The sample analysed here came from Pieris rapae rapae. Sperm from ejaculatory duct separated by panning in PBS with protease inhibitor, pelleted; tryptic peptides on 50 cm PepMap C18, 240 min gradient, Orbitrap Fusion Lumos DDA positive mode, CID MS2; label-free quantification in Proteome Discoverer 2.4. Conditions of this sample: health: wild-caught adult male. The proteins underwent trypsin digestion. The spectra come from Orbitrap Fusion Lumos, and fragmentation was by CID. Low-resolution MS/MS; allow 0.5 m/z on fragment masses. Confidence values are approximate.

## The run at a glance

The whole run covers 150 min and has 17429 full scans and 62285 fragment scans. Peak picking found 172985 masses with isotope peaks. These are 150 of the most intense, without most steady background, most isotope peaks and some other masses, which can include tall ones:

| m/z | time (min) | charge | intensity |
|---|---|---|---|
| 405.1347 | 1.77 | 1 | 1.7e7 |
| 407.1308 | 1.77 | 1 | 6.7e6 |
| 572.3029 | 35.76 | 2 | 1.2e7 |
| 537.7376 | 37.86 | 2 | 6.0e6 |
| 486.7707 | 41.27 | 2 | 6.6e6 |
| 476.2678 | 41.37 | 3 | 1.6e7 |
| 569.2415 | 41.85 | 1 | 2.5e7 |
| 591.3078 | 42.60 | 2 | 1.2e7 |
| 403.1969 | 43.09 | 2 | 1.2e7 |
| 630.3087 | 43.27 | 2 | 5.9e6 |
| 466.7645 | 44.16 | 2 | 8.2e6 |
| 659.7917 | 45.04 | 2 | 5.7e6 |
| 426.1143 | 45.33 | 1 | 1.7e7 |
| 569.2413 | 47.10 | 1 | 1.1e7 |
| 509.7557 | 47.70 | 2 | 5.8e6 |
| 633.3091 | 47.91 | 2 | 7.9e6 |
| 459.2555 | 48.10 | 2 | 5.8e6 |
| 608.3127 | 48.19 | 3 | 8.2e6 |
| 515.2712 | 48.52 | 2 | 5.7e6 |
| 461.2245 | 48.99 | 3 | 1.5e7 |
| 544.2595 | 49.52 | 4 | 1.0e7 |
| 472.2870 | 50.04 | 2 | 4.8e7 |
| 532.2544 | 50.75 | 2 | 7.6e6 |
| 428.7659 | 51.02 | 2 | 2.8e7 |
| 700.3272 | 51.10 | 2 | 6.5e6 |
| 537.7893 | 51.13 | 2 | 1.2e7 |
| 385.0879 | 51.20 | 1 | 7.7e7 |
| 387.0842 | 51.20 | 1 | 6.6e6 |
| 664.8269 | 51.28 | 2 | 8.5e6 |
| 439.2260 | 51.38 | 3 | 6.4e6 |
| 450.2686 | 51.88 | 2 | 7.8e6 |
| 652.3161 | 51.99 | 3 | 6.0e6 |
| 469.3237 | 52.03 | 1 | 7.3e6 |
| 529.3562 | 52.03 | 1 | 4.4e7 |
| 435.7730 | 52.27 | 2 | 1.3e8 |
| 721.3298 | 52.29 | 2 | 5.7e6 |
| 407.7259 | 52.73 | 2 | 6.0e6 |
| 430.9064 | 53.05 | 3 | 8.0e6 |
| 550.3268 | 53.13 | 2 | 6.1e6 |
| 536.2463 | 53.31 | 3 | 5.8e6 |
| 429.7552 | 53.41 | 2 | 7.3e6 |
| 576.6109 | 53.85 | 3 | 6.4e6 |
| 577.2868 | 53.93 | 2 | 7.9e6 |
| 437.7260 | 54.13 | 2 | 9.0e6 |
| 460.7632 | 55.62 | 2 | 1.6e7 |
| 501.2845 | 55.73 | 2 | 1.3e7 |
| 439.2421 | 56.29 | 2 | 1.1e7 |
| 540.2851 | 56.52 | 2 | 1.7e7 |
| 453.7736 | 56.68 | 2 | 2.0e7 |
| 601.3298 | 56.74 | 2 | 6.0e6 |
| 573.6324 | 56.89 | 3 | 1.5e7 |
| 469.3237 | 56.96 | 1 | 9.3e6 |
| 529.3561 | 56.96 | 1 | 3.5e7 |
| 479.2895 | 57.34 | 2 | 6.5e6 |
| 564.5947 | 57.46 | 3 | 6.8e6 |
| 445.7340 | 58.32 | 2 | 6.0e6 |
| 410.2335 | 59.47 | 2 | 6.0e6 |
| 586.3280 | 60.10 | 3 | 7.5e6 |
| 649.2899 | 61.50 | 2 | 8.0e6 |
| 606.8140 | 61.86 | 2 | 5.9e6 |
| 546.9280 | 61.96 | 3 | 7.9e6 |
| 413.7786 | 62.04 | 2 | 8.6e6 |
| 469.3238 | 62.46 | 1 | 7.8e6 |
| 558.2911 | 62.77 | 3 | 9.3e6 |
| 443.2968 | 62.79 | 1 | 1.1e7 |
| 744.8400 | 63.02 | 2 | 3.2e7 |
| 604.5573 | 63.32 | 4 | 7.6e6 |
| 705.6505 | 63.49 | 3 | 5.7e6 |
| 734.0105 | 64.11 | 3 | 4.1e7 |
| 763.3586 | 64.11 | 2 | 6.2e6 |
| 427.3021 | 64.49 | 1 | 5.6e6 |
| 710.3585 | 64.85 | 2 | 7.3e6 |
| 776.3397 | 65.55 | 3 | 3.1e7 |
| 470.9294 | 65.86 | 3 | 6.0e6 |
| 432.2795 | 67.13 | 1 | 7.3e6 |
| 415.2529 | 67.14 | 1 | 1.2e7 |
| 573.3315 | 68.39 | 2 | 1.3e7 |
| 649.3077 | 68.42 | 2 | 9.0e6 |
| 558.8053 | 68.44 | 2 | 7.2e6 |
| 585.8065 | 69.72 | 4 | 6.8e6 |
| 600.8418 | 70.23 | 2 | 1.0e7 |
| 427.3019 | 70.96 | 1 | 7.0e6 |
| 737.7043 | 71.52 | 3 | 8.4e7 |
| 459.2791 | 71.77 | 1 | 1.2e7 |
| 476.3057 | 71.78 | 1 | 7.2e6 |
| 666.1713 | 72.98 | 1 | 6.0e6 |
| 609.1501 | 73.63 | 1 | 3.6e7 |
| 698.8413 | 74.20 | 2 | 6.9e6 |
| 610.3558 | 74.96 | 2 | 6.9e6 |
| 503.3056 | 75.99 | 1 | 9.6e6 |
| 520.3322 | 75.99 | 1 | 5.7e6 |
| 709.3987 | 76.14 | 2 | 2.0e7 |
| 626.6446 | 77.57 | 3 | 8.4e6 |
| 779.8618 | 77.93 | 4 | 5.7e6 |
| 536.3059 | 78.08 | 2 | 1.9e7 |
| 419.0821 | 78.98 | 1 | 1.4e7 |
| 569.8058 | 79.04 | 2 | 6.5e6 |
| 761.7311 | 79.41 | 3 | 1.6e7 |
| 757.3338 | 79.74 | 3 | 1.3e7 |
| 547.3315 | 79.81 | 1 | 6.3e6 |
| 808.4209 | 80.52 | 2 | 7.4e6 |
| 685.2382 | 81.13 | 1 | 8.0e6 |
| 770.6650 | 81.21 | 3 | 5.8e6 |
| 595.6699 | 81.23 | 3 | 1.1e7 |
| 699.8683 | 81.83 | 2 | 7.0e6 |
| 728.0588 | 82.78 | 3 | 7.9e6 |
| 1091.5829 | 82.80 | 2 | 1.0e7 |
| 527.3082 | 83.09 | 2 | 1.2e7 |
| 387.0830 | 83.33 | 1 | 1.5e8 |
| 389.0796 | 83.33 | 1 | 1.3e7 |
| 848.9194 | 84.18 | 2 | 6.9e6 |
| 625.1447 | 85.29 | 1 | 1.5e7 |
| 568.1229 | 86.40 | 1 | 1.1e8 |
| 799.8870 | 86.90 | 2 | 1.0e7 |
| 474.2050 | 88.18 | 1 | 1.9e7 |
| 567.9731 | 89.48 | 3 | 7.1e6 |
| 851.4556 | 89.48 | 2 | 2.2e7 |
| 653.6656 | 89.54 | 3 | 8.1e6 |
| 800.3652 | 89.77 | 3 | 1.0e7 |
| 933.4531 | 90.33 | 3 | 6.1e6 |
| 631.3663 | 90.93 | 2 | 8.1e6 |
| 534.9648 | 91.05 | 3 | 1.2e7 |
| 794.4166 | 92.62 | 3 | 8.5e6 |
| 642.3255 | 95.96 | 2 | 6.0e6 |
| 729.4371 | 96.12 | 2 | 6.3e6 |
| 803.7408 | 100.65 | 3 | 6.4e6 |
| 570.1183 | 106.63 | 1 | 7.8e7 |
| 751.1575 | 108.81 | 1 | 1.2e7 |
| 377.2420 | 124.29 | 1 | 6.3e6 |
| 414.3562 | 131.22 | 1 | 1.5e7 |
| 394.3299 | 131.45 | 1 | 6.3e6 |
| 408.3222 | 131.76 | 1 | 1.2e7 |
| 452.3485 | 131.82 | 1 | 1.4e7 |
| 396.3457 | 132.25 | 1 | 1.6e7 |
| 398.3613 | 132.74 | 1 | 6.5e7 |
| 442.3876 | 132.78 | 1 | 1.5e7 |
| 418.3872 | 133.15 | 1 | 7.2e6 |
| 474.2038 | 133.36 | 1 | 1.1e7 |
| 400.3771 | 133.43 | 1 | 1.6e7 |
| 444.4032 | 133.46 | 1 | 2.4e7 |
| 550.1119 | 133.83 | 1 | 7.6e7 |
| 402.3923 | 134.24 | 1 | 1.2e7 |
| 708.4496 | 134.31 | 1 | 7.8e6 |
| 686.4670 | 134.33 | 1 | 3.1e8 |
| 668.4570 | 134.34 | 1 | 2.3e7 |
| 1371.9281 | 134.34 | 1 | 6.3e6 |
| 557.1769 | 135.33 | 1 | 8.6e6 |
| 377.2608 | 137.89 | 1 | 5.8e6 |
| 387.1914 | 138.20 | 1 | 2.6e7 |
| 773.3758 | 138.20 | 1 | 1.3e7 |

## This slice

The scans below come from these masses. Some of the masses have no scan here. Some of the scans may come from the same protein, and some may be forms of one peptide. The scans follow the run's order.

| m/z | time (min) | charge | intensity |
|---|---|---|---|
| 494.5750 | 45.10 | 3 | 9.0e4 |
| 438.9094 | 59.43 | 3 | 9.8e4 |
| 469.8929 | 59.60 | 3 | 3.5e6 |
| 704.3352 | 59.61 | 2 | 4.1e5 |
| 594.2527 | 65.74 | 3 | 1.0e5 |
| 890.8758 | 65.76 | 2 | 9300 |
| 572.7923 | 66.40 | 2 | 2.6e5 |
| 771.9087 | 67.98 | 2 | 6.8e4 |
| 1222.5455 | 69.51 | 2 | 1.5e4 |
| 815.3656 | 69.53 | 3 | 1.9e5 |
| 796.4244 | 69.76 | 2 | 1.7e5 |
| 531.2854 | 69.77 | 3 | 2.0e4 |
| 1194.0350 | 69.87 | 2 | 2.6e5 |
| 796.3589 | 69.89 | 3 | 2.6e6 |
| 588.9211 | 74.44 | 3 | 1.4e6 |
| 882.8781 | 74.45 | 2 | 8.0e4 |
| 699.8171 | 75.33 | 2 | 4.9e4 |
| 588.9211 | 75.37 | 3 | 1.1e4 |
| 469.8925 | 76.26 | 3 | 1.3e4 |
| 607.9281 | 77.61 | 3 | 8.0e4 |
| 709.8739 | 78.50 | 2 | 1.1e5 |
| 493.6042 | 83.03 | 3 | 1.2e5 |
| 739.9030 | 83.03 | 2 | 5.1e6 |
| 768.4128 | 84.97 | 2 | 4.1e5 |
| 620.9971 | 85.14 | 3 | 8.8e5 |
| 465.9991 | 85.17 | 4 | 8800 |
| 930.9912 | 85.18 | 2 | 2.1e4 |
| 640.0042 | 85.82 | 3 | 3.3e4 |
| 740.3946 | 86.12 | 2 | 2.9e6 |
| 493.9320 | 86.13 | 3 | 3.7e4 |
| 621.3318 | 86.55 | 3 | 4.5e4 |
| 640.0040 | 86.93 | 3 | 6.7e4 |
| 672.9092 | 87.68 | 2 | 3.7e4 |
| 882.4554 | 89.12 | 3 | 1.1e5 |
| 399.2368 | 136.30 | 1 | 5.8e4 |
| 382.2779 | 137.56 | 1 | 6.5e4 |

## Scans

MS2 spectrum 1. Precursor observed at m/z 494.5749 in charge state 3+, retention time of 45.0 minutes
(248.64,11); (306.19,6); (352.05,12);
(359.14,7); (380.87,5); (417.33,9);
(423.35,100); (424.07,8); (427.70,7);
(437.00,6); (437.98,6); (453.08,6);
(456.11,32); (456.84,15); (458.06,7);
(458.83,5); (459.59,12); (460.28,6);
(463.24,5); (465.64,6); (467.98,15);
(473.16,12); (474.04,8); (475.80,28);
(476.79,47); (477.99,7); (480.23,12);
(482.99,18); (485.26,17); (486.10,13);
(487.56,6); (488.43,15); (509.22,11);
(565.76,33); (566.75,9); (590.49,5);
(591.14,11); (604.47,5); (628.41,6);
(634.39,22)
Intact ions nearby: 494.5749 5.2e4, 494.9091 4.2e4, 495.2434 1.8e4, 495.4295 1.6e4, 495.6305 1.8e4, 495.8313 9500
Annotated peaks: 248.64 y4²⁺; 352.05 b3; 359.14 y3; 423.35 y10³⁺; 509.22 y8²⁺; 565.76 y9²⁺; 628.41 b5; 634.39 y10²⁺
Putative peptide: DVHLYNEDHLAR
Confidence in the match: 99%
Other contenders: none found

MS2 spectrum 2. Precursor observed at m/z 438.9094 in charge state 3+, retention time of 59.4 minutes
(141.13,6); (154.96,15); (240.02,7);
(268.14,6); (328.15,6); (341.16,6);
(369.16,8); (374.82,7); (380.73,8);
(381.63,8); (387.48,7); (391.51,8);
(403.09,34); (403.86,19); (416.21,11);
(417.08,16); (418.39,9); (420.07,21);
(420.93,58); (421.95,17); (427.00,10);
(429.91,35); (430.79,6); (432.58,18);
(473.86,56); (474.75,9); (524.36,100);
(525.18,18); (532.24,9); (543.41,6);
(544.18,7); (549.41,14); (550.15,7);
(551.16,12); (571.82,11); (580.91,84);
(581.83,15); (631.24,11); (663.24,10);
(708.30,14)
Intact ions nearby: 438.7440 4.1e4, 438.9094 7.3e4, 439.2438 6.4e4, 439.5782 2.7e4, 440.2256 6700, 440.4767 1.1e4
Annotated peaks: 154.96 b2; 268.14 b3; 369.16 b4; 420.07 y11³⁺; 473.86 y8²⁺; 524.36 y9²⁺; 580.91 y10²⁺; 663.24 y5
Putative peptide: GPITGLLYTHSR
Confidence in the match: 90%
Other contenders: none found

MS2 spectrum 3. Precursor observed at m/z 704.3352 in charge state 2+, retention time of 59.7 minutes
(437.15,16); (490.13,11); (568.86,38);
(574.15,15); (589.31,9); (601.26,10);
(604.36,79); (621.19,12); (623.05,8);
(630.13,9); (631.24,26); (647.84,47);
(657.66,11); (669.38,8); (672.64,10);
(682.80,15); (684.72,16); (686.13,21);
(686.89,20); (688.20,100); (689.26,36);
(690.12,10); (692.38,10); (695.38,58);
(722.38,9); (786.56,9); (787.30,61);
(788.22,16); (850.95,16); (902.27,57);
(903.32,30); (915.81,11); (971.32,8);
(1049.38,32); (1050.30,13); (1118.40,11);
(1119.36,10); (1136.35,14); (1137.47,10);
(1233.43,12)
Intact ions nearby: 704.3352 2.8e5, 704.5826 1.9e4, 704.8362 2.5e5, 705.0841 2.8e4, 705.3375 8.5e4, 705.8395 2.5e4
Annotated peaks: 437.15 y3; 568.86 y10²⁺; 574.15 y4; 604.36 y11²⁺; 621.19 b6; 631.24 y5; 647.84 y12²⁺; 688.20 y6; 689.26 y6 isotope; 695.38 prec-H2O²⁺; 787.30 y7; 788.22 y7 isotope; 902.27 y8; 903.32 y8 isotope; 971.32 b10; 1049.38 y9; 1050.30 y9 isotope; 1118.40 b11; 1136.35 y10; 1137.47 y10 isotope; 1233.43 b12
Putative peptide: LSASFDVGGHFDR
Confidence in the match: 99%
Other contenders: none found

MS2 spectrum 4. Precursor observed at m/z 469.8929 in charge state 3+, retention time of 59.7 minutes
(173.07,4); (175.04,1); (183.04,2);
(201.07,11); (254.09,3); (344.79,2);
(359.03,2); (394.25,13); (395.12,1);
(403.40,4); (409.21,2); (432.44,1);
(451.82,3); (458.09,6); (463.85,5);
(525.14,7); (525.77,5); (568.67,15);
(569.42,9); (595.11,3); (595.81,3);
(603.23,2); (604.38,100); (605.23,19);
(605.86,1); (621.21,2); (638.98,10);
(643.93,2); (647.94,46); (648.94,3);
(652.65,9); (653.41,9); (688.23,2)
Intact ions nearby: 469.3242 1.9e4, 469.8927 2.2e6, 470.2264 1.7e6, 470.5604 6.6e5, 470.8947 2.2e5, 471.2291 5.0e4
The same neutral mass as scan 3, at another charge and at about the same time. Recurring here: scan 3's b6, y10²⁺, y11²⁺ and y12²⁺.
Annotated peaks: 173.07 a2; 201.07 b2; 394.25 y7²⁺; 403.40 y11³⁺; 451.82 y8²⁺; 525.14 y9²⁺; 568.67 y10²⁺; 604.38 y11²⁺; 621.21 b6; 638.98 y12-H2O²⁺; 647.94 y12²⁺
Putative peptide: LSASFDVGGHFDR
Confidence in the match: 99%
Other contenders: none found

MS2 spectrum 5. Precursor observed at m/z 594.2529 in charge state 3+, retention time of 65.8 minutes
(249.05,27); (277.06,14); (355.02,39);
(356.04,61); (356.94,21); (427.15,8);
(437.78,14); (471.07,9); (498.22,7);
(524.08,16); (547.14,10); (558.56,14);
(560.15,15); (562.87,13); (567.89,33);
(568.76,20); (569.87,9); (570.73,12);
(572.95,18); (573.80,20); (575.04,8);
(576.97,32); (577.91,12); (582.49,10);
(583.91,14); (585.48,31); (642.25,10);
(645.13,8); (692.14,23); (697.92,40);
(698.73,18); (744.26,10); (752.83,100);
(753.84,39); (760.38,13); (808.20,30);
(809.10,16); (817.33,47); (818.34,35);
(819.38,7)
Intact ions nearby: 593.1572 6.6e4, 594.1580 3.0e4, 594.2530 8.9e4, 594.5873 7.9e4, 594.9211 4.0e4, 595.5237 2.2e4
Annotated peaks: 249.05 a2; 277.06 b2; 437.78 b7²⁺; 498.22 y4; 642.25 b10²⁺; 645.13 y5; 752.83 y12²⁺; 817.33 y13²⁺
Putative peptide: FEDNHAC(+57.02)VYM(+15.99)GFFK
Confidence in the match: 99%
Other contenders: none found

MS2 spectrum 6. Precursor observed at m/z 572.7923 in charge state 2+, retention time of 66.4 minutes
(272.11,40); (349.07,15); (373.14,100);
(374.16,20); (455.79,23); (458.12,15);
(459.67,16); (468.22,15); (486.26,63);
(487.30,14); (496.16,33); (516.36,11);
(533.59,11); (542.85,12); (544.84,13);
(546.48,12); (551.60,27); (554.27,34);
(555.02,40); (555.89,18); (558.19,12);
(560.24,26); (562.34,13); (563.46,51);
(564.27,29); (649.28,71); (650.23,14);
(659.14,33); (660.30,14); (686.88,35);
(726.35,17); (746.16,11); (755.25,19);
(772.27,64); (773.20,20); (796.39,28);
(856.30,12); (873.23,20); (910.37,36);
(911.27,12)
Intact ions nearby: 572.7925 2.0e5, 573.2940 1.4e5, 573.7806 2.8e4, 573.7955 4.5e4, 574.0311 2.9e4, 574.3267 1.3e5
Annotated peaks: 272.11 y2; 349.07 b3; 373.14 y3; 374.16 y3 isotope; 455.79 y7²⁺; 468.22 y4-H2O; 486.26 y4; 487.30 y4 isotope; 496.16 b4; 563.46 prec-H2O²⁺; 649.28 y5; 650.23 y5 isotope; 659.14 b5; 660.30 b5 isotope; 755.25 b6-NH3; 772.27 b6; 773.20 b6 isotope; 796.39 y6; 856.30 b7-NH3; 873.23 b7; 910.37 y7; 911.27 y7 isotope
Putative peptide: AYNFYITPR
Confidence in the match: 99%
Other contenders: none found

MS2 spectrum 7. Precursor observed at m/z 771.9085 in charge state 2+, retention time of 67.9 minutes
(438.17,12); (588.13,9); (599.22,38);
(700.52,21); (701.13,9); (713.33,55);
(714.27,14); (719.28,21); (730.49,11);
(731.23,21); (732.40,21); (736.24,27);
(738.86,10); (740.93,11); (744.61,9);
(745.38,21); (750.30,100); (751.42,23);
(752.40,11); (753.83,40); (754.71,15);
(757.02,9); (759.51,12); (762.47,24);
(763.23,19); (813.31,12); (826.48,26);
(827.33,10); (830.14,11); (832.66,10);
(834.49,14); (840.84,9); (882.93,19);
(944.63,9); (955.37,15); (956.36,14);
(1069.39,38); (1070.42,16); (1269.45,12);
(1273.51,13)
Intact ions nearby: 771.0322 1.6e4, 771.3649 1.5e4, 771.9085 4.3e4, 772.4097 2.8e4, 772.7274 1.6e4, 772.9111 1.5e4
Annotated peaks: 588.13 b6; 599.22 y5; 713.33 y6; 714.27 y6 isotope; 813.31 b8-NH3; 826.48 y7; 827.33 y7 isotope; 830.14 b8; 955.37 y8; 1069.39 y9; 1070.42 y9 isotope; 1269.45 y11
Putative peptide: TTASLNEINPIVDR
Confidence in the match: 90%
Other contenders: none found

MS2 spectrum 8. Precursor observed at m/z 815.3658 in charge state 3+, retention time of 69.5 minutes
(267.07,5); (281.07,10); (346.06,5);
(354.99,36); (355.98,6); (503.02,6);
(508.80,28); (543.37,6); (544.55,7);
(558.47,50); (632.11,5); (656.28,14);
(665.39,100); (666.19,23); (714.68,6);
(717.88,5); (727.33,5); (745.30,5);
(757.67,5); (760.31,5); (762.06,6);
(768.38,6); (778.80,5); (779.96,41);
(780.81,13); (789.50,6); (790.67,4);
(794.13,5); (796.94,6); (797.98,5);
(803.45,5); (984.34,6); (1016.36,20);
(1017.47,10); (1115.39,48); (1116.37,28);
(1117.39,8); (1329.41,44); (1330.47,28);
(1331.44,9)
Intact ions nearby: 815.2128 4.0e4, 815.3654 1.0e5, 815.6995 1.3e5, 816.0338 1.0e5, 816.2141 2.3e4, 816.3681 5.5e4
Annotated peaks: 508.80 b8²⁺; 543.37 y9²⁺; 558.47 b9²⁺; 632.11 b5; 656.28 y11-H2O²⁺; 665.39 y11²⁺; 714.68 y12²⁺; 760.31 b6; 778.80 y13²⁺; 984.34 y8; 1016.36 b8; 1017.47 b8 isotope; 1115.39 b9; 1116.37 b9 isotope; 1329.41 y11; 1330.47 y11 isotope
Putative peptide: (+57.02)-IGEQFQQQVPFTC(+57.02)SDC(+57.02)SVEK
Confidence in the match: 35%
Other contenders: none found

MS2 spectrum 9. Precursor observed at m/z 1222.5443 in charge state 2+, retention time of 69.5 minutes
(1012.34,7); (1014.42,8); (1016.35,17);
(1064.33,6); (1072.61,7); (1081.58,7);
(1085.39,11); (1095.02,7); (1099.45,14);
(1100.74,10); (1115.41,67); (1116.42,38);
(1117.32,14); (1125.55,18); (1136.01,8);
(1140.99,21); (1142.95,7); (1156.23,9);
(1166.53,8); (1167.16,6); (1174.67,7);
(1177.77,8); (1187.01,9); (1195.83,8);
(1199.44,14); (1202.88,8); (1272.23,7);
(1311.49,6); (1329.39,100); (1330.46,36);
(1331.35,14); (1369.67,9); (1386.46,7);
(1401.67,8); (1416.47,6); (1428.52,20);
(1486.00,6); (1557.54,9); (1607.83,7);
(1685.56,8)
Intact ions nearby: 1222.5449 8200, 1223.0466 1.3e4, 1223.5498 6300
Annotated peaks: 1016.35 b8; 1085.39 y9; 1115.41 b9; 1116.42 b9 isotope; 1311.49 y11-H2O; 1329.39 y11; 1330.46 y11 isotope; 1428.52 y12
Putative peptide: (+57.02)-IGEQFQQQVPFTC(+57.02)SDC(+57.02)SVEK
Confidence in the match: 35%
Other contenders: none found

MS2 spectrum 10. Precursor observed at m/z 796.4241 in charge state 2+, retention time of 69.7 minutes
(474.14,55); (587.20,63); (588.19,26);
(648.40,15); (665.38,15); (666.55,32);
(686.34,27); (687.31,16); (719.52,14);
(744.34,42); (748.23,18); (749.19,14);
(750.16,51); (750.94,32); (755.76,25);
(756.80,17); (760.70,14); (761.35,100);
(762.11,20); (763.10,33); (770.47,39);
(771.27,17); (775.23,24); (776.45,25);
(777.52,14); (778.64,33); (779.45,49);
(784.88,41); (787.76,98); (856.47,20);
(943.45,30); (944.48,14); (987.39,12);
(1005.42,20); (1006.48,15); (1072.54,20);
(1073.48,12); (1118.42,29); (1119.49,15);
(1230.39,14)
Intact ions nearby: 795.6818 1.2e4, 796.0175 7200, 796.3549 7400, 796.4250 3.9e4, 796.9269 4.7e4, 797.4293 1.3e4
Annotated peaks: 474.14 y4; 587.20 y5 or y11²⁺; 666.55 y13²⁺; 686.34 y6; 775.23 b8-H2O; 787.76 prec-H2O²⁺; 856.47 y8; 943.45 y9; 944.48 y9 isotope; 987.39 b10-H2O; 1005.42 b10; 1006.48 b10 isotope; 1072.54 y10; 1073.48 y10 isotope; 1118.42 b11; 1119.49 b11 isotope
Putative peptide: FLTGTESGLVINANR
Confidence in the match: 99%
Other contenders: none found

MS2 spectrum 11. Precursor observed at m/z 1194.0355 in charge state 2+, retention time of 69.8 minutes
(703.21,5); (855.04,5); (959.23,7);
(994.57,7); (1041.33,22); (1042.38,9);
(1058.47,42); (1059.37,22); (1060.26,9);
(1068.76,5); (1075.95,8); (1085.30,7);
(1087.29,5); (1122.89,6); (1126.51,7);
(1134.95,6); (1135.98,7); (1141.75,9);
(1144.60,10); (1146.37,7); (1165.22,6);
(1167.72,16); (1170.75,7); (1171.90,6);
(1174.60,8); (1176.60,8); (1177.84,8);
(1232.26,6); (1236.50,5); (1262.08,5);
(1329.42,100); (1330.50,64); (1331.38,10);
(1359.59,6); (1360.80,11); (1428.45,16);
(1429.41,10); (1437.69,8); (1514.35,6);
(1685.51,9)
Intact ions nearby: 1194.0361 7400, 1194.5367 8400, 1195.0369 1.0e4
Annotated peaks: 703.21 b6; 959.23 b8; 1041.33 b9-NH3; 1042.38 b9-NH3 isotope; 1058.47 b9; 1059.37 b9 isotope; 1085.30 y9; 1232.26 y10; 1329.42 y11; 1330.50 y11 isotope; 1428.45 y12; 1429.41 y12 isotope
Putative peptide: IGEQFQQQVPFTC(+57.02)SDC(+57.02)SVEK
Confidence in the match: 90%
Other contenders: none found

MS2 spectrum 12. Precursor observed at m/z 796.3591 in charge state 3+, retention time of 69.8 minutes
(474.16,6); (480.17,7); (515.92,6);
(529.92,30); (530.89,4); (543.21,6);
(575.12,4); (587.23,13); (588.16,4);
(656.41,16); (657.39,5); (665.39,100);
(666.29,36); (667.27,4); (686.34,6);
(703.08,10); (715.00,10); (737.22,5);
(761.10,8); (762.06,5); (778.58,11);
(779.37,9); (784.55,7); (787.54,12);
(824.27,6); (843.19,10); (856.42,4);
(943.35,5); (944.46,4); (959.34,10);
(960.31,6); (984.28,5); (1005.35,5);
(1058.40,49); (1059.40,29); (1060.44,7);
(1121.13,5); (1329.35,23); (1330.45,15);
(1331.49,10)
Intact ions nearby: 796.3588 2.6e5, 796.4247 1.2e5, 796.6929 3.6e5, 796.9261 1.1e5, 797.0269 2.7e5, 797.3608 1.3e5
Same neutral mass as scan 11, at another charge and at about the same time. The peaks in common include that scan's b6, b8, b9 and y11.
Annotated peaks: 529.92 b9²⁺; 543.21 y9²⁺; 575.12 b5; 656.41 y11-H2O²⁺; 665.39 y11²⁺; 703.08 b6; 715.00 y12²⁺; 737.22 y6; 778.58 y13²⁺; 824.27 y7; 843.19 y14²⁺; 959.34 b8; 960.31 b8 isotope; 984.28 y8; 1058.40 b9; 1059.40 b9 isotope; 1121.13 b19²⁺; 1329.35 y11; 1330.45 y11 isotope
Putative peptide: IGEQFQQQVPFTC(+57.02)SDC(+57.02)SVEK
Confidence in the match: 90%
Other contenders: none found

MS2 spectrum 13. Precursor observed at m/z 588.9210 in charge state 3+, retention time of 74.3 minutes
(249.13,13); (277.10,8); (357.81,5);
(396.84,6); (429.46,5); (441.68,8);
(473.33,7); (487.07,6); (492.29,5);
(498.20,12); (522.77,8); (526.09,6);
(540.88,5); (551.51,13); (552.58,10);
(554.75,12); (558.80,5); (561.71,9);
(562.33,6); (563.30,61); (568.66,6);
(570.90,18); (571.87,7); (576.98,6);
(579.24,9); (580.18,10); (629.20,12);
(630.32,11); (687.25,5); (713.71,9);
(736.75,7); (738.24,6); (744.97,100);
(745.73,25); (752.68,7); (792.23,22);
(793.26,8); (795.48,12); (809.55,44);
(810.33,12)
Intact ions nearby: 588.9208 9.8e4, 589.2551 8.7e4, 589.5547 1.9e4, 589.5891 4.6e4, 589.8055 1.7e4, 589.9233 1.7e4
Relative to scan 5, this peptide measures about 16.00 Da lighter. Recurring here: scan 5's y4. Shifted by that mass, divided by the ion's charge: scan 5's y5 to 629.20, y12²⁺ to 744.97, y13²⁺ to 809.55.
Annotated peaks: 249.13 a2; 357.81 b6²⁺; 396.84 y6²⁺; 487.07 b8²⁺; 498.20 y4; 526.09 y8²⁺; 561.71 y9²⁺; 568.66 b9²⁺; 629.20 y5; 687.25 y11²⁺; 744.97 y12²⁺; 792.23 y6; 793.26 y6 isotope; 809.55 y13²⁺
Putative peptide: FEDNHAC(+57.02)VYMGFFK
Confidence in the match: 99%
Other contenders: none found

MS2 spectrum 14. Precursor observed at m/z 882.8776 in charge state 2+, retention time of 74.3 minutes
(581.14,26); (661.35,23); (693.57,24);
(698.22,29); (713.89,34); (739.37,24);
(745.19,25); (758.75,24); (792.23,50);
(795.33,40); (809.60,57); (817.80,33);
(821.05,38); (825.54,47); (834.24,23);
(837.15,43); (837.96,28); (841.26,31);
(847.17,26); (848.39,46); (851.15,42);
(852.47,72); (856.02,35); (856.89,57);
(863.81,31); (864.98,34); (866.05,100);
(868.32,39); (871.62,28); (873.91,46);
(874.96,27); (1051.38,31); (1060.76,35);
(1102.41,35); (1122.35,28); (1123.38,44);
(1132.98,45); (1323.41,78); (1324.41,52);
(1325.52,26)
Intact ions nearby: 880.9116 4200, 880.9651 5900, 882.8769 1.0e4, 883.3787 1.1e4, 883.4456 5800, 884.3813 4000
Annotated peaks: 713.89 b6; 745.19 y12²⁺; 792.23 y6; 809.60 y13²⁺ or b13²⁺; 873.91 prec-H2O²⁺; 1051.38 y8; 1122.35 y9
Putative peptide: FEDNHAC(+57.02)VYMGFFK
Confidence in the match: 99%
Other contenders: none found

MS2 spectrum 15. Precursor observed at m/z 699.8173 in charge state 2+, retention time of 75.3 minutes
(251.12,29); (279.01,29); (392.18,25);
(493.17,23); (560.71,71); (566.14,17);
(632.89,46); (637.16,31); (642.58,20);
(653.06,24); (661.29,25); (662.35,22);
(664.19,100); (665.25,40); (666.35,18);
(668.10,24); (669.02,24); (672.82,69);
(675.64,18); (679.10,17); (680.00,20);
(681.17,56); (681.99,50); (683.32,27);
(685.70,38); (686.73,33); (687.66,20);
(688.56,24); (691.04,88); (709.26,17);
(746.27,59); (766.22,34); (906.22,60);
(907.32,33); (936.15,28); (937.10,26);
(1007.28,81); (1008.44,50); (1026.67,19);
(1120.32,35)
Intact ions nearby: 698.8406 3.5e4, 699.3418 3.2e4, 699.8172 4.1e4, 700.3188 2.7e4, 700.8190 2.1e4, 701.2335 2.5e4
Annotated peaks: 251.12 a2; 279.01 b2; 392.18 b3; 493.17 b4; 560.71 y9²⁺; 653.06 b5; 691.04 prec-H2O²⁺; 746.27 y6; 906.22 y7; 907.32 y7 isotope; 1007.28 y8; 1008.44 y8 isotope; 1120.32 y9
Putative peptide: MFITC(+57.02)GDWNVR
Confidence in the match: 90%
Other contenders: none found

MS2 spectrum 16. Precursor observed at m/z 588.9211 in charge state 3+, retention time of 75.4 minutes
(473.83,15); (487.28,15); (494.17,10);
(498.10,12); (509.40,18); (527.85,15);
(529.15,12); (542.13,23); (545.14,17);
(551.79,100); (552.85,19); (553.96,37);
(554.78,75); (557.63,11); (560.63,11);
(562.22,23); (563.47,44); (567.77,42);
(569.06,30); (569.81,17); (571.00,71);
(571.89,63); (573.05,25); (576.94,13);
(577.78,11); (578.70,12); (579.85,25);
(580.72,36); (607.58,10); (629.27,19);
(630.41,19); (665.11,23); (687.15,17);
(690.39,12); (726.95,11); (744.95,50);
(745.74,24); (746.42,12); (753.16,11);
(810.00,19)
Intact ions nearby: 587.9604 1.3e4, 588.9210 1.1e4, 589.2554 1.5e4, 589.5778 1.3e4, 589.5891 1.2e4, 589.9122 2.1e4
Same precursor as scan 13. The peaks in common include that scan's b8²⁺, b9²⁺, y4, y5 and y12²⁺.
Annotated peaks: 487.28 b8²⁺; 498.10 y4; 569.06 b9²⁺; 629.27 y5; 630.41 y10²⁺; 744.95 y12²⁺
Putative peptide: FEDNHAC(+57.02)VYMGFFK
Confidence in the match: 99%
Other contenders: none found

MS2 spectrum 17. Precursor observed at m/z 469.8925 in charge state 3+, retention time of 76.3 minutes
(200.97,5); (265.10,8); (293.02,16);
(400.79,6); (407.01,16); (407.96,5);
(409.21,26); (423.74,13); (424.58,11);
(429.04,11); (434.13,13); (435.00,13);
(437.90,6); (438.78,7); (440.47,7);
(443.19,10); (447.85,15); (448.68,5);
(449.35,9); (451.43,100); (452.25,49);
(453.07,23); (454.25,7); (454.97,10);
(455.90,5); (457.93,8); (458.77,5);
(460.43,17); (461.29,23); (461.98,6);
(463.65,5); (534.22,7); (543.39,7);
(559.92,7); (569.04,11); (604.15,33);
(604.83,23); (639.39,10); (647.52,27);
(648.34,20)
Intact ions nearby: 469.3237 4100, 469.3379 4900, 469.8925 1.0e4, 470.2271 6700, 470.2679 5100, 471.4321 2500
The same precursor as scan 4, but 17 min later. The peaks in common include that scan's b2, y8²⁺, y10²⁺ and y11²⁺.
Annotated peaks: 200.97 b2; 451.43 y8²⁺; 569.04 y10²⁺; 604.15 y11²⁺
Putative peptide: LSASFDVGGHFDR
Confidence in the match: 85%
Other contenders: none found

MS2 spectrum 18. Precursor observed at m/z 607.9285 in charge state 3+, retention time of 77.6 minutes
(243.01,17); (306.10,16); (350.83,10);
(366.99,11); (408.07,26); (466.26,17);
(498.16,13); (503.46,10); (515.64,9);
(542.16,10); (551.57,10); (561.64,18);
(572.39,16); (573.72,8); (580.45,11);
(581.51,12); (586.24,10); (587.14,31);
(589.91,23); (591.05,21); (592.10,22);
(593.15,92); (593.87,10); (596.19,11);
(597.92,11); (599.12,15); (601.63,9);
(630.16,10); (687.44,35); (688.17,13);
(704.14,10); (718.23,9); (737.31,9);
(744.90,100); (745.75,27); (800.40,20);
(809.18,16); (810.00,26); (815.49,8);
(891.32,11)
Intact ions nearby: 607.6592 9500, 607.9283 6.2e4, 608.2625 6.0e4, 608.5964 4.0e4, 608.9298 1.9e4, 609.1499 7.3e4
Compared with scan 16, this peptide measures about 57.02 Da heavier. Shared peaks include scan 16's y4, y10²⁺ and y12²⁺. Shifted by that mass, divided by the ion's charge: that scan's b8²⁺ to 515.64.
Annotated peaks: 306.10 a2; 350.83 b5²⁺; 466.26 b7²⁺; 498.16 y4; 515.64 b8²⁺; 561.64 y9²⁺; 630.16 y10²⁺; 687.44 y11²⁺; 744.90 y12²⁺; 891.32 y7
Putative peptide: (+57.02)-FEDNHAC(+57.02)VYMGFFK
Confidence in the match: 85%
Other contenders: none found

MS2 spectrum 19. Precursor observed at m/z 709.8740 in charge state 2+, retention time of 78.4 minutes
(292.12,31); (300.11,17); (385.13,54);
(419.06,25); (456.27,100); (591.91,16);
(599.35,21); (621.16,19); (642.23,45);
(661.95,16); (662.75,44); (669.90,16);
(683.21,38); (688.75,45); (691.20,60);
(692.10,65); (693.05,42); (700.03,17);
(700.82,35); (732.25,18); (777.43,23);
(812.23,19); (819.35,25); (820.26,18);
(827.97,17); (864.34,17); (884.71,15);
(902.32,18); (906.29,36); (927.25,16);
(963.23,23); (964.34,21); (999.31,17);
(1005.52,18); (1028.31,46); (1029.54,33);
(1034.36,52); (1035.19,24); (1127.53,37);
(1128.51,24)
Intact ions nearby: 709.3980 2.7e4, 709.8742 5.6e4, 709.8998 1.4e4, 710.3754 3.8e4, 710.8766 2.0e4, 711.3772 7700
Annotated peaks: 292.12 b2; 385.13 y3; 456.27 y4; 642.23 y5; 700.82 prec-H2O²⁺; 777.43 b7; 812.23 y7; 927.25 y8; 963.23 b8; 1028.31 y9; 1034.36 b9; 1035.19 b9 isotope; 1127.53 y10; 1128.51 y10 isotope
Putative peptide: YQVTDVAWAPLR
Confidence in the match: 99%
Other contenders: none found

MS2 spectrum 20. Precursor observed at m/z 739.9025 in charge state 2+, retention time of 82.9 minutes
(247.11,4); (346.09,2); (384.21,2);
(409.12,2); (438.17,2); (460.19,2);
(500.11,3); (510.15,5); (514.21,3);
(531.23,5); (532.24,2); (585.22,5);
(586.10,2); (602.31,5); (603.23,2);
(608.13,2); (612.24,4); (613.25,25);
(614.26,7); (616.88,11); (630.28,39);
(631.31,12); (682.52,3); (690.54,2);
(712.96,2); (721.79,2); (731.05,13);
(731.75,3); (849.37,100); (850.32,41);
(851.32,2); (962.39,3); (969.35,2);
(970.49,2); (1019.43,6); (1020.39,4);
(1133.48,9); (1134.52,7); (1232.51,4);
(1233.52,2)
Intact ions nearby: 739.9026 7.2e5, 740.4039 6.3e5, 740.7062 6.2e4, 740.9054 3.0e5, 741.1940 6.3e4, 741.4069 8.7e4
Annotated peaks: 247.11 b2; 346.09 b3; 409.12 y3; 460.19 b4; 500.11 b5-NH3; 510.15 y4; 602.31 a6; 612.24 b6-H2O; 613.25 b6-NH3; 614.26 b6-NH3 isotope; 616.88 y11²⁺; 630.28 b6; 631.31 b6 isotope; 690.54 y12²⁺; 731.05 prec-H2O²⁺; 849.37 y7; 850.32 y7 isotope; 962.39 y8; 969.35 b9; 1019.43 y9; 1020.39 y9 isotope; 1133.48 y10; 1134.52 y10 isotope; 1232.51 y11; 1233.52 y11 isotope
Putative peptide: VFVNGIPLETSFR
Confidence in the match: 99%
Other contenders: none found

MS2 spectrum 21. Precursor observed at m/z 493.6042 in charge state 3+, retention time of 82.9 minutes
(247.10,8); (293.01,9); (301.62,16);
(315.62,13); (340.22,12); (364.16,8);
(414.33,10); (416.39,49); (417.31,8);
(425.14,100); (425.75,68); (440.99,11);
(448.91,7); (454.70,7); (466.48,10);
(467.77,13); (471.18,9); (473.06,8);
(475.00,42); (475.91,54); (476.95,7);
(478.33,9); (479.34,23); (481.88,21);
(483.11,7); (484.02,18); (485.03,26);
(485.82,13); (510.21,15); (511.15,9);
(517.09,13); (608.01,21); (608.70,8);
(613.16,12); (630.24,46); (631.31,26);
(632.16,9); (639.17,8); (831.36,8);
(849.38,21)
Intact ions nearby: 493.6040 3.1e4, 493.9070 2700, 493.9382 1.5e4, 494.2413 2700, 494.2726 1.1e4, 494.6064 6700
The same neutral mass as scan 20, at another charge and at about the same time. Shared peaks include that scan's b2, b6 and y7.
Annotated peaks: 247.10 b2; 315.62 b6²⁺; 364.16 b7²⁺; 416.39 y7-H2O²⁺; 425.14 y7²⁺; 481.88 y8²⁺; 510.21 y4 or y9²⁺; 517.09 b5; 630.24 b6; 639.17 y5; 849.38 y7
Putative peptide: VFVNGIPLETSFR
Confidence in the match: 90%
Other contenders: none found

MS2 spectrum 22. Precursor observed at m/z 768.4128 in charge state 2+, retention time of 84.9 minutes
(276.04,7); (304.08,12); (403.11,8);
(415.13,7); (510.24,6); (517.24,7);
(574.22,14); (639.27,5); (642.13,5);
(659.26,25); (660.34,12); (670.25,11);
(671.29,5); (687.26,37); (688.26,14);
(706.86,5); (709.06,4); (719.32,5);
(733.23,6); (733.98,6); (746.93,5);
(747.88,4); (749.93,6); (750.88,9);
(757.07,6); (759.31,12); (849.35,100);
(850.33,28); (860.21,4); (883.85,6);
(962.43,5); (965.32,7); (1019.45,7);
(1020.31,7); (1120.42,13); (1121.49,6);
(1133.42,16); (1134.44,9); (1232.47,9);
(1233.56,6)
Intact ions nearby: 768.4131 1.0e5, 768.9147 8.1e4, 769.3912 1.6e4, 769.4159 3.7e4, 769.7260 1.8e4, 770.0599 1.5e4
Compared with scan 21, this peptide measures about 57.02 Da heavier. Recurring here: that scan's y5 and y7. Shifted by that mass: scan 21's b2 to 304.08, b5 to 574.22, b6 to 687.26.
Annotated peaks: 276.04 a2; 304.08 b2; 403.11 b3; 517.24 b4; 574.22 b5; 639.27 y5; 659.26 a6; 670.25 b6-NH3; 671.29 b6-NH3 isotope; 687.26 b6; 688.26 b6 isotope; 759.31 prec-H2O²⁺; 849.35 y7; 850.33 y7 isotope; 962.43 y8; 1019.45 y9; 1133.42 y10; 1134.44 y10 isotope; 1232.47 y11; 1233.56 y11 isotope
Putative peptide: (+57.02)-VFVNGIPLETSFR
Confidence in the match: 75%
Other contenders: none found

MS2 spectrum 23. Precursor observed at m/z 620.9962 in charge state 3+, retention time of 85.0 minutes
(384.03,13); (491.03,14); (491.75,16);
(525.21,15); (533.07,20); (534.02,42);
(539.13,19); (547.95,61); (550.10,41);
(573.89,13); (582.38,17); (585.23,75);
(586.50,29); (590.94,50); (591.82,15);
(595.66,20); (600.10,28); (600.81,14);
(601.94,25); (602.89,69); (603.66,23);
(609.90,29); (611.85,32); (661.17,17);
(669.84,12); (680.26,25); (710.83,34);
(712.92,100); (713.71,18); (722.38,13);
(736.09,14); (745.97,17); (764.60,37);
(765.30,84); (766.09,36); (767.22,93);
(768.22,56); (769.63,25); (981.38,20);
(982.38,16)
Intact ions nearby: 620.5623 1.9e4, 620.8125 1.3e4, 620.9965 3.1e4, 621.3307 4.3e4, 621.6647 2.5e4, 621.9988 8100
Annotated peaks: 491.03 b9²⁺; 533.07 y4; 547.95 b10²⁺; 680.26 y5; 712.92 b13-H2O²⁺; 767.22 y6; 768.22 y6 isotope; 981.38 b9
Putative peptide: VSVIHVTNMISFNFPR
Confidence in the match: 90%
Other contenders: none found

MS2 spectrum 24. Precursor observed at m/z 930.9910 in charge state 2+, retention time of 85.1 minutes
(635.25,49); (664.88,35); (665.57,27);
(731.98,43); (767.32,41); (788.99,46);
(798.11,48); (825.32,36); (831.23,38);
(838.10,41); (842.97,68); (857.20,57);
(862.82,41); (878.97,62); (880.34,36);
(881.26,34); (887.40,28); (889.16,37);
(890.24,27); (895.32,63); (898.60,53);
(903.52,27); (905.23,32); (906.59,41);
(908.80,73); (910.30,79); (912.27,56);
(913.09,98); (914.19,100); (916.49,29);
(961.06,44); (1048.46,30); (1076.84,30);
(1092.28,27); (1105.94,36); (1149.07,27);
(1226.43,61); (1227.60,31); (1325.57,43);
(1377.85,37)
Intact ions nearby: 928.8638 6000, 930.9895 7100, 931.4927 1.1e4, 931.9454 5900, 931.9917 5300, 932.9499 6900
Annotated peaks: 635.25 b6; 731.98 y12²⁺; 767.32 y6; 838.10 y14²⁺; 880.34 y7; 1226.43 y10; 1227.60 y10 isotope; 1325.57 y11
Putative peptide: VSVIHVTNMISFNFPR
Confidence in the match: 99%
Other contenders: none found

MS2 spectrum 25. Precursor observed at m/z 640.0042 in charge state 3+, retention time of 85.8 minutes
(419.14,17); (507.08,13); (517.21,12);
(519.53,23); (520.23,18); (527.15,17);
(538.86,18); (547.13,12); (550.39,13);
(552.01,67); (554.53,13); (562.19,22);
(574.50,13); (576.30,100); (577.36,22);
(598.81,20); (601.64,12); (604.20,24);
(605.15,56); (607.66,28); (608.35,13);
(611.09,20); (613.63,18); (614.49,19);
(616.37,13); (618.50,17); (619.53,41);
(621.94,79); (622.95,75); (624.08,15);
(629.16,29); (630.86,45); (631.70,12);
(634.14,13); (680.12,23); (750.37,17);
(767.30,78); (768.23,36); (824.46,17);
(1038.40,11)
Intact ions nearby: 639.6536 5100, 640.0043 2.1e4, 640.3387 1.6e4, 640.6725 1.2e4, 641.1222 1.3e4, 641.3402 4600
Annotated peaks: 419.14 y3; 576.30 b10²⁺; 613.63 y10²⁺; 619.53 b11²⁺; 634.14 prec-H2O³⁺; 680.12 y5; 750.37 b13²⁺ or y6-NH3; 767.30 y6; 768.23 y6 isotope; 1038.40 b9
Putative peptide: (+57.02)-VSVIHVTNMISFNFPR
Confidence in the match: 35%
Other contenders: none found

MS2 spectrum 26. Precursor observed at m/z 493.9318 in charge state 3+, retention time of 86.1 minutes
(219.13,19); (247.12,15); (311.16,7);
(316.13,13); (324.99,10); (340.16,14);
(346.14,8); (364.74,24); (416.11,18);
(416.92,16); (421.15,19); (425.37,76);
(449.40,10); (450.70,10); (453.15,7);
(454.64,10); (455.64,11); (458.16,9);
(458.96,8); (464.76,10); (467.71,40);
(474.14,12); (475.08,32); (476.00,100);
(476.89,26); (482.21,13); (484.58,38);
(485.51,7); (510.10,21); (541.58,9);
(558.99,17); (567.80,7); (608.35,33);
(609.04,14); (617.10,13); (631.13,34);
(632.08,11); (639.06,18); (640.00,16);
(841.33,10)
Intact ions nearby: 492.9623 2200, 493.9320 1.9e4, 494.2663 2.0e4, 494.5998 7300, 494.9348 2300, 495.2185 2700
Compared with scan 21, this peptide measures about 0.98 Da heavier. Shared peaks include scan 21's b2, y5, y7²⁺ and y8²⁺.
Annotated peaks: 219.13 a2; 247.12 b2; 311.16 y5-H2O²⁺; 316.13 b6²⁺; 346.14 b3; 364.74 b7²⁺; 421.15 b8²⁺; 425.37 y7²⁺; 482.21 y8²⁺; 510.10 y4; 567.80 y10²⁺; 608.35 y11-H2O²⁺; 617.10 y11²⁺; 631.13 b6; 632.08 b6 isotope; 639.06 y5; 841.33 b8
Putative peptide: VFVN(+0.98)GIPLETSFR
Confidence in the match: 90%
Other contenders: none found

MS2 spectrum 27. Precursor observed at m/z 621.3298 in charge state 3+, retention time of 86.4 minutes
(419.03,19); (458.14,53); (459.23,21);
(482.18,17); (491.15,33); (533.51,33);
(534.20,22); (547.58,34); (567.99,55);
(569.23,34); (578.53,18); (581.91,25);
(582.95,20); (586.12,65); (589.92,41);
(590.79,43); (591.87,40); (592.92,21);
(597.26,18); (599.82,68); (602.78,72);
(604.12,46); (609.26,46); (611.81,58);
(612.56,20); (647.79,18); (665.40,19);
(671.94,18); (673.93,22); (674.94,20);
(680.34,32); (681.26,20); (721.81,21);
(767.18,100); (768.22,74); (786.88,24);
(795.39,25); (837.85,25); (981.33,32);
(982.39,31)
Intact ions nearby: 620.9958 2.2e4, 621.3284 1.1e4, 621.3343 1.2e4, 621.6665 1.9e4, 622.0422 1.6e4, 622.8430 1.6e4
Annotated peaks: 419.03 y3; 482.18 b9-H2O²⁺ or y12-H2O³⁺; 491.15 b9²⁺; 547.58 b10²⁺; 680.34 y5; 721.81 b13²⁺; 767.18 y6; 795.39 b14²⁺; 837.85 y14²⁺; 981.33 b9
Putative peptide: VSVIHVTNMISFNFPR picked at isotope +1
Confidence in the match: 75%
Other contenders: none found

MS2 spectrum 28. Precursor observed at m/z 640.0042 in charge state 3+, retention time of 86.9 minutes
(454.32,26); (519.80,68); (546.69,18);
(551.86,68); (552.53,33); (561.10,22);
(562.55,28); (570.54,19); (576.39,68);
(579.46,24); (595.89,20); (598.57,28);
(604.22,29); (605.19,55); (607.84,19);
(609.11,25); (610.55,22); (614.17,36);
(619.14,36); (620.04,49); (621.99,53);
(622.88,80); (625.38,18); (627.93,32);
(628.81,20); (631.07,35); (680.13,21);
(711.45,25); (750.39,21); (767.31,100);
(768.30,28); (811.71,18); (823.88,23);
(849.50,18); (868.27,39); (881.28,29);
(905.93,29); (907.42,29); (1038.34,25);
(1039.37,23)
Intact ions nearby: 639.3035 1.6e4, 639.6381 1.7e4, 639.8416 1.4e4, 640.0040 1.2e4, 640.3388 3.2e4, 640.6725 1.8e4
Against scan 23, the neutral mass is about 57.02 Da heavier. Shared peaks include scan 23's y5 and y6. Shifted by that mass, divided by the ion's charge: that scan's b9 to 1038.34, b9²⁺ to 519.80, b10²⁺ to 576.39.
Annotated peaks: 454.32 b8²⁺; 519.80 b9²⁺; 576.39 b10²⁺; 614.17 y10²⁺; 620.04 b11²⁺; 680.13 y5; 750.39 b13²⁺ or y6-NH3; 767.31 y6; 768.30 y6 isotope; 823.88 b14²⁺; 881.28 y15²⁺; 907.42 b8; 1038.34 b9
Putative peptide: (+57.02)-VSVIHVTNMISFNFPR
Confidence in the match: 80%
Other contenders: none found

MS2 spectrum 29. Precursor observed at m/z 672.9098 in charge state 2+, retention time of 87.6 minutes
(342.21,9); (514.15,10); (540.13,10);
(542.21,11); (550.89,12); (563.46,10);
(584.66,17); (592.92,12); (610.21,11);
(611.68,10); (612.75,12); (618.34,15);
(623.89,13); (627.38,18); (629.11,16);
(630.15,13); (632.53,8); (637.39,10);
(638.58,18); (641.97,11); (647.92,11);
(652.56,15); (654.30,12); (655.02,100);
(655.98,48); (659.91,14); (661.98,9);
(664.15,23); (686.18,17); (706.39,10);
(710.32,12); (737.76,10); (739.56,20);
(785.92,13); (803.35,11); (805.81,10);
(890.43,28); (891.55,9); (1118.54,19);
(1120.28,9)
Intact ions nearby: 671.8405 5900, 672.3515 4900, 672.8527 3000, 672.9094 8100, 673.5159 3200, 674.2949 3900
Annotated peaks: 342.21 b3; 514.15 a5; 542.21 b5; 664.15 prec-H2O²⁺; 706.39 y6; 803.35 y7; 890.43 y8; 891.55 y8 isotope; 1118.54 y10
Putative peptide: LLDISPYVVVVK
Confidence in the match: 80%
Other contenders: none found

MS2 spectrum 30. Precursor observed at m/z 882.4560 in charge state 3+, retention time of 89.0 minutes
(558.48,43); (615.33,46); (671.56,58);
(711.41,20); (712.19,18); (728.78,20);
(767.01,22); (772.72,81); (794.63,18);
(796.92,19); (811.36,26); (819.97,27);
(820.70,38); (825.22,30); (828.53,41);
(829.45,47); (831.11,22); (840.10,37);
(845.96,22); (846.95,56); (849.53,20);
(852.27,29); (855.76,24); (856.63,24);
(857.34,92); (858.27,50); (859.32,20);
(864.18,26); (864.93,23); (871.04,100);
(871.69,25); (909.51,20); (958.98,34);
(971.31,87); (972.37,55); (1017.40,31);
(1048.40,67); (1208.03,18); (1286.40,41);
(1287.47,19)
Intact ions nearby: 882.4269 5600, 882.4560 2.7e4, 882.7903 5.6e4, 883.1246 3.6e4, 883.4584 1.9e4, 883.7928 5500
Annotated peaks: 728.78 b13-H2O²⁺; 811.36 b7-NH3; 825.22 y14²⁺; 857.34 y7; 858.27 y7 isotope; 909.51 y16²⁺; 958.98 y17²⁺; 971.31 y8; 972.37 y8 isotope; 1286.40 y11; 1287.47 y11 isotope
Putative peptide: QPLFQDVPAHLIDSINPNIEEQK
Confidence in the match: 90%
Other contenders: none found

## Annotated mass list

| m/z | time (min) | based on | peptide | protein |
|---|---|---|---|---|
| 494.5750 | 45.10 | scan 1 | DVHLYNEDHLAR | Dynein intermediate chain 3, ciliary (A0A821WGR7) |
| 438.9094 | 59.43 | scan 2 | GPITGLLYTHSR | Dynein intermediate chain 3, ciliary (A0A821WGR7) |
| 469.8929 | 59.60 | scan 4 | LSASFDVGGHFDR | Uncharacterized protein (A0A821VVD4) |
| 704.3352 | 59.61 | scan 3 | LSASFDVGGHFDR | Uncharacterized protein (A0A821VVD4) |
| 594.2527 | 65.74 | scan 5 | FEDNHAC(+57.02)VYM(+15.99)GFFK | Uncharacterized protein (A0A821VVD4) |
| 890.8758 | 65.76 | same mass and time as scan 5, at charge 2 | FEDNHAC(+57.02)VYM(+15.99)GFFK | Uncharacterized protein (A0A821VVD4) |
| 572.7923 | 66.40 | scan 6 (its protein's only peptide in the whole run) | AYNFYITPR | Peptidase S1 domain-containing protein (A0A9P0SUI0) (rests on one peptide) |
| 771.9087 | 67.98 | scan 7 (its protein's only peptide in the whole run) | TTASLNEINPIVDR | Roadblock/LAMTOR2 domain-containing protein (A0A9P0X8W3) (rests on one peptide) |
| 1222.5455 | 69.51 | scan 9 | (+57.02)-IGEQFQQQVPFTC(+57.02)SDC(+57.02)SVEK (only a guess) | Uncharacterized protein (A0A821VVD4), if the peptide is right |
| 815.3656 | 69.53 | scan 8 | (+57.02)-IGEQFQQQVPFTC(+57.02)SDC(+57.02)SVEK (only a guess) | Uncharacterized protein (A0A821VVD4), if the peptide is right |
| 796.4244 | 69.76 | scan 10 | FLTGTESGLVINANR | Dynein intermediate chain 3, ciliary (A0A821WGR7) |
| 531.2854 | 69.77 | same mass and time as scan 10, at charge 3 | FLTGTESGLVINANR | Dynein intermediate chain 3, ciliary (A0A821WGR7) |
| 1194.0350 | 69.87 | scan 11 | IGEQFQQQVPFTC(+57.02)SDC(+57.02)SVEK | Uncharacterized protein (A0A821VVD4) |
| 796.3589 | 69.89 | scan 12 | IGEQFQQQVPFTC(+57.02)SDC(+57.02)SVEK | Uncharacterized protein (A0A821VVD4) |
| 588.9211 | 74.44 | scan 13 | FEDNHAC(+57.02)VYMGFFK | Uncharacterized protein (A0A821VVD4) |
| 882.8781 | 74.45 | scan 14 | FEDNHAC(+57.02)VYMGFFK | Uncharacterized protein (A0A821VVD4) |
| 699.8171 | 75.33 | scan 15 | MFITC(+57.02)GDWNVR | Dynein intermediate chain 3, ciliary (A0A821WGR7) |
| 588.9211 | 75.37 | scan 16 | FEDNHAC(+57.02)VYMGFFK | Uncharacterized protein (A0A821VVD4) |
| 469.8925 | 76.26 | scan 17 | LSASFDVGGHFDR | Uncharacterized protein (A0A821VVD4) |
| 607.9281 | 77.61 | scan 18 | (+57.02)-FEDNHAC(+57.02)VYMGFFK | Uncharacterized protein (A0A821VVD4) |
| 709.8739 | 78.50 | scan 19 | YQVTDVAWAPLR | Dynein intermediate chain 3, ciliary (A0A821WGR7) |
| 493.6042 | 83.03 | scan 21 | VFVNGIPLETSFR | Uncharacterized protein (A0A821VVD4) |
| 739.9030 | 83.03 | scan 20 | VFVNGIPLETSFR | Uncharacterized protein (A0A821VVD4) |
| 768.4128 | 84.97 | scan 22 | (+57.02)-VFVNGIPLETSFR (uncertain) | Uncharacterized protein (A0A821VVD4), if the peptide is right |
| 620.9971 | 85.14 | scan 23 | VSVIHVTNMISFNFPR | Uncharacterized protein (A0A821VVD4) |
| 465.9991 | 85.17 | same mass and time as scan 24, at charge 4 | VSVIHVTNMISFNFPR | Uncharacterized protein (A0A821VVD4) |
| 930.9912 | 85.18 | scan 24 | VSVIHVTNMISFNFPR | Uncharacterized protein (A0A821VVD4) |
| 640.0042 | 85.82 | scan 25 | (+57.02)-VSVIHVTNMISFNFPR (only a guess) | Uncharacterized protein (A0A821VVD4), if the peptide is right |
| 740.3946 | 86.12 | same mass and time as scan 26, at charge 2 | VFVN(+0.98)GIPLETSFR | Uncharacterized protein (A0A821VVD4) |
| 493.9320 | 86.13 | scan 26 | VFVN(+0.98)GIPLETSFR | Uncharacterized protein (A0A821VVD4) |
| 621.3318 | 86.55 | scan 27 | VSVIHVTNMISFNFPR picked at isotope +1 (uncertain) | Uncharacterized protein (A0A821VVD4), if the peptide is right |
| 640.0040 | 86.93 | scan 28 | (+57.02)-VSVIHVTNMISFNFPR (uncertain) | Uncharacterized protein (A0A821VVD4), if the peptide is right |
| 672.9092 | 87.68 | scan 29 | LLDISPYVVVVK (uncertain) | Cystathionine beta-synthase (A0A9P0TR59), if the peptide is right |
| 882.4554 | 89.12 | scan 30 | QPLFQDVPAHLIDSINPNIEEQK | Dynein intermediate chain 3, ciliary (A0A821WGR7) |
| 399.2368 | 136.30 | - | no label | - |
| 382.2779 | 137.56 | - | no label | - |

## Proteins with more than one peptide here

- Scans 1, 2, 10, 15, 19 and 30: 6 peptides of Dynein intermediate chain 3, ciliary (PMACD_LOCUS13135, A0A821WGR7, Pieris macdunnoughi). These scans cover residues 21-43, 88-99, 264-275, 337-351, 383-393 and 412-423 of its 571 residues.
- Scans 3, 4, 5, 11, 12, 13, 14, 16, 17, 18, 20, 21, 23, 24 and 26: 5 peptides of Uncharacterized protein (PMACD_LOCUS12373, A0A821VVD4, Pieris macdunnoughi). These scans cover residues 470-482, 509-538 and 567-599 of its 666 residues. Scans 8, 9, 22, 25, 27 and 28 may belong here too.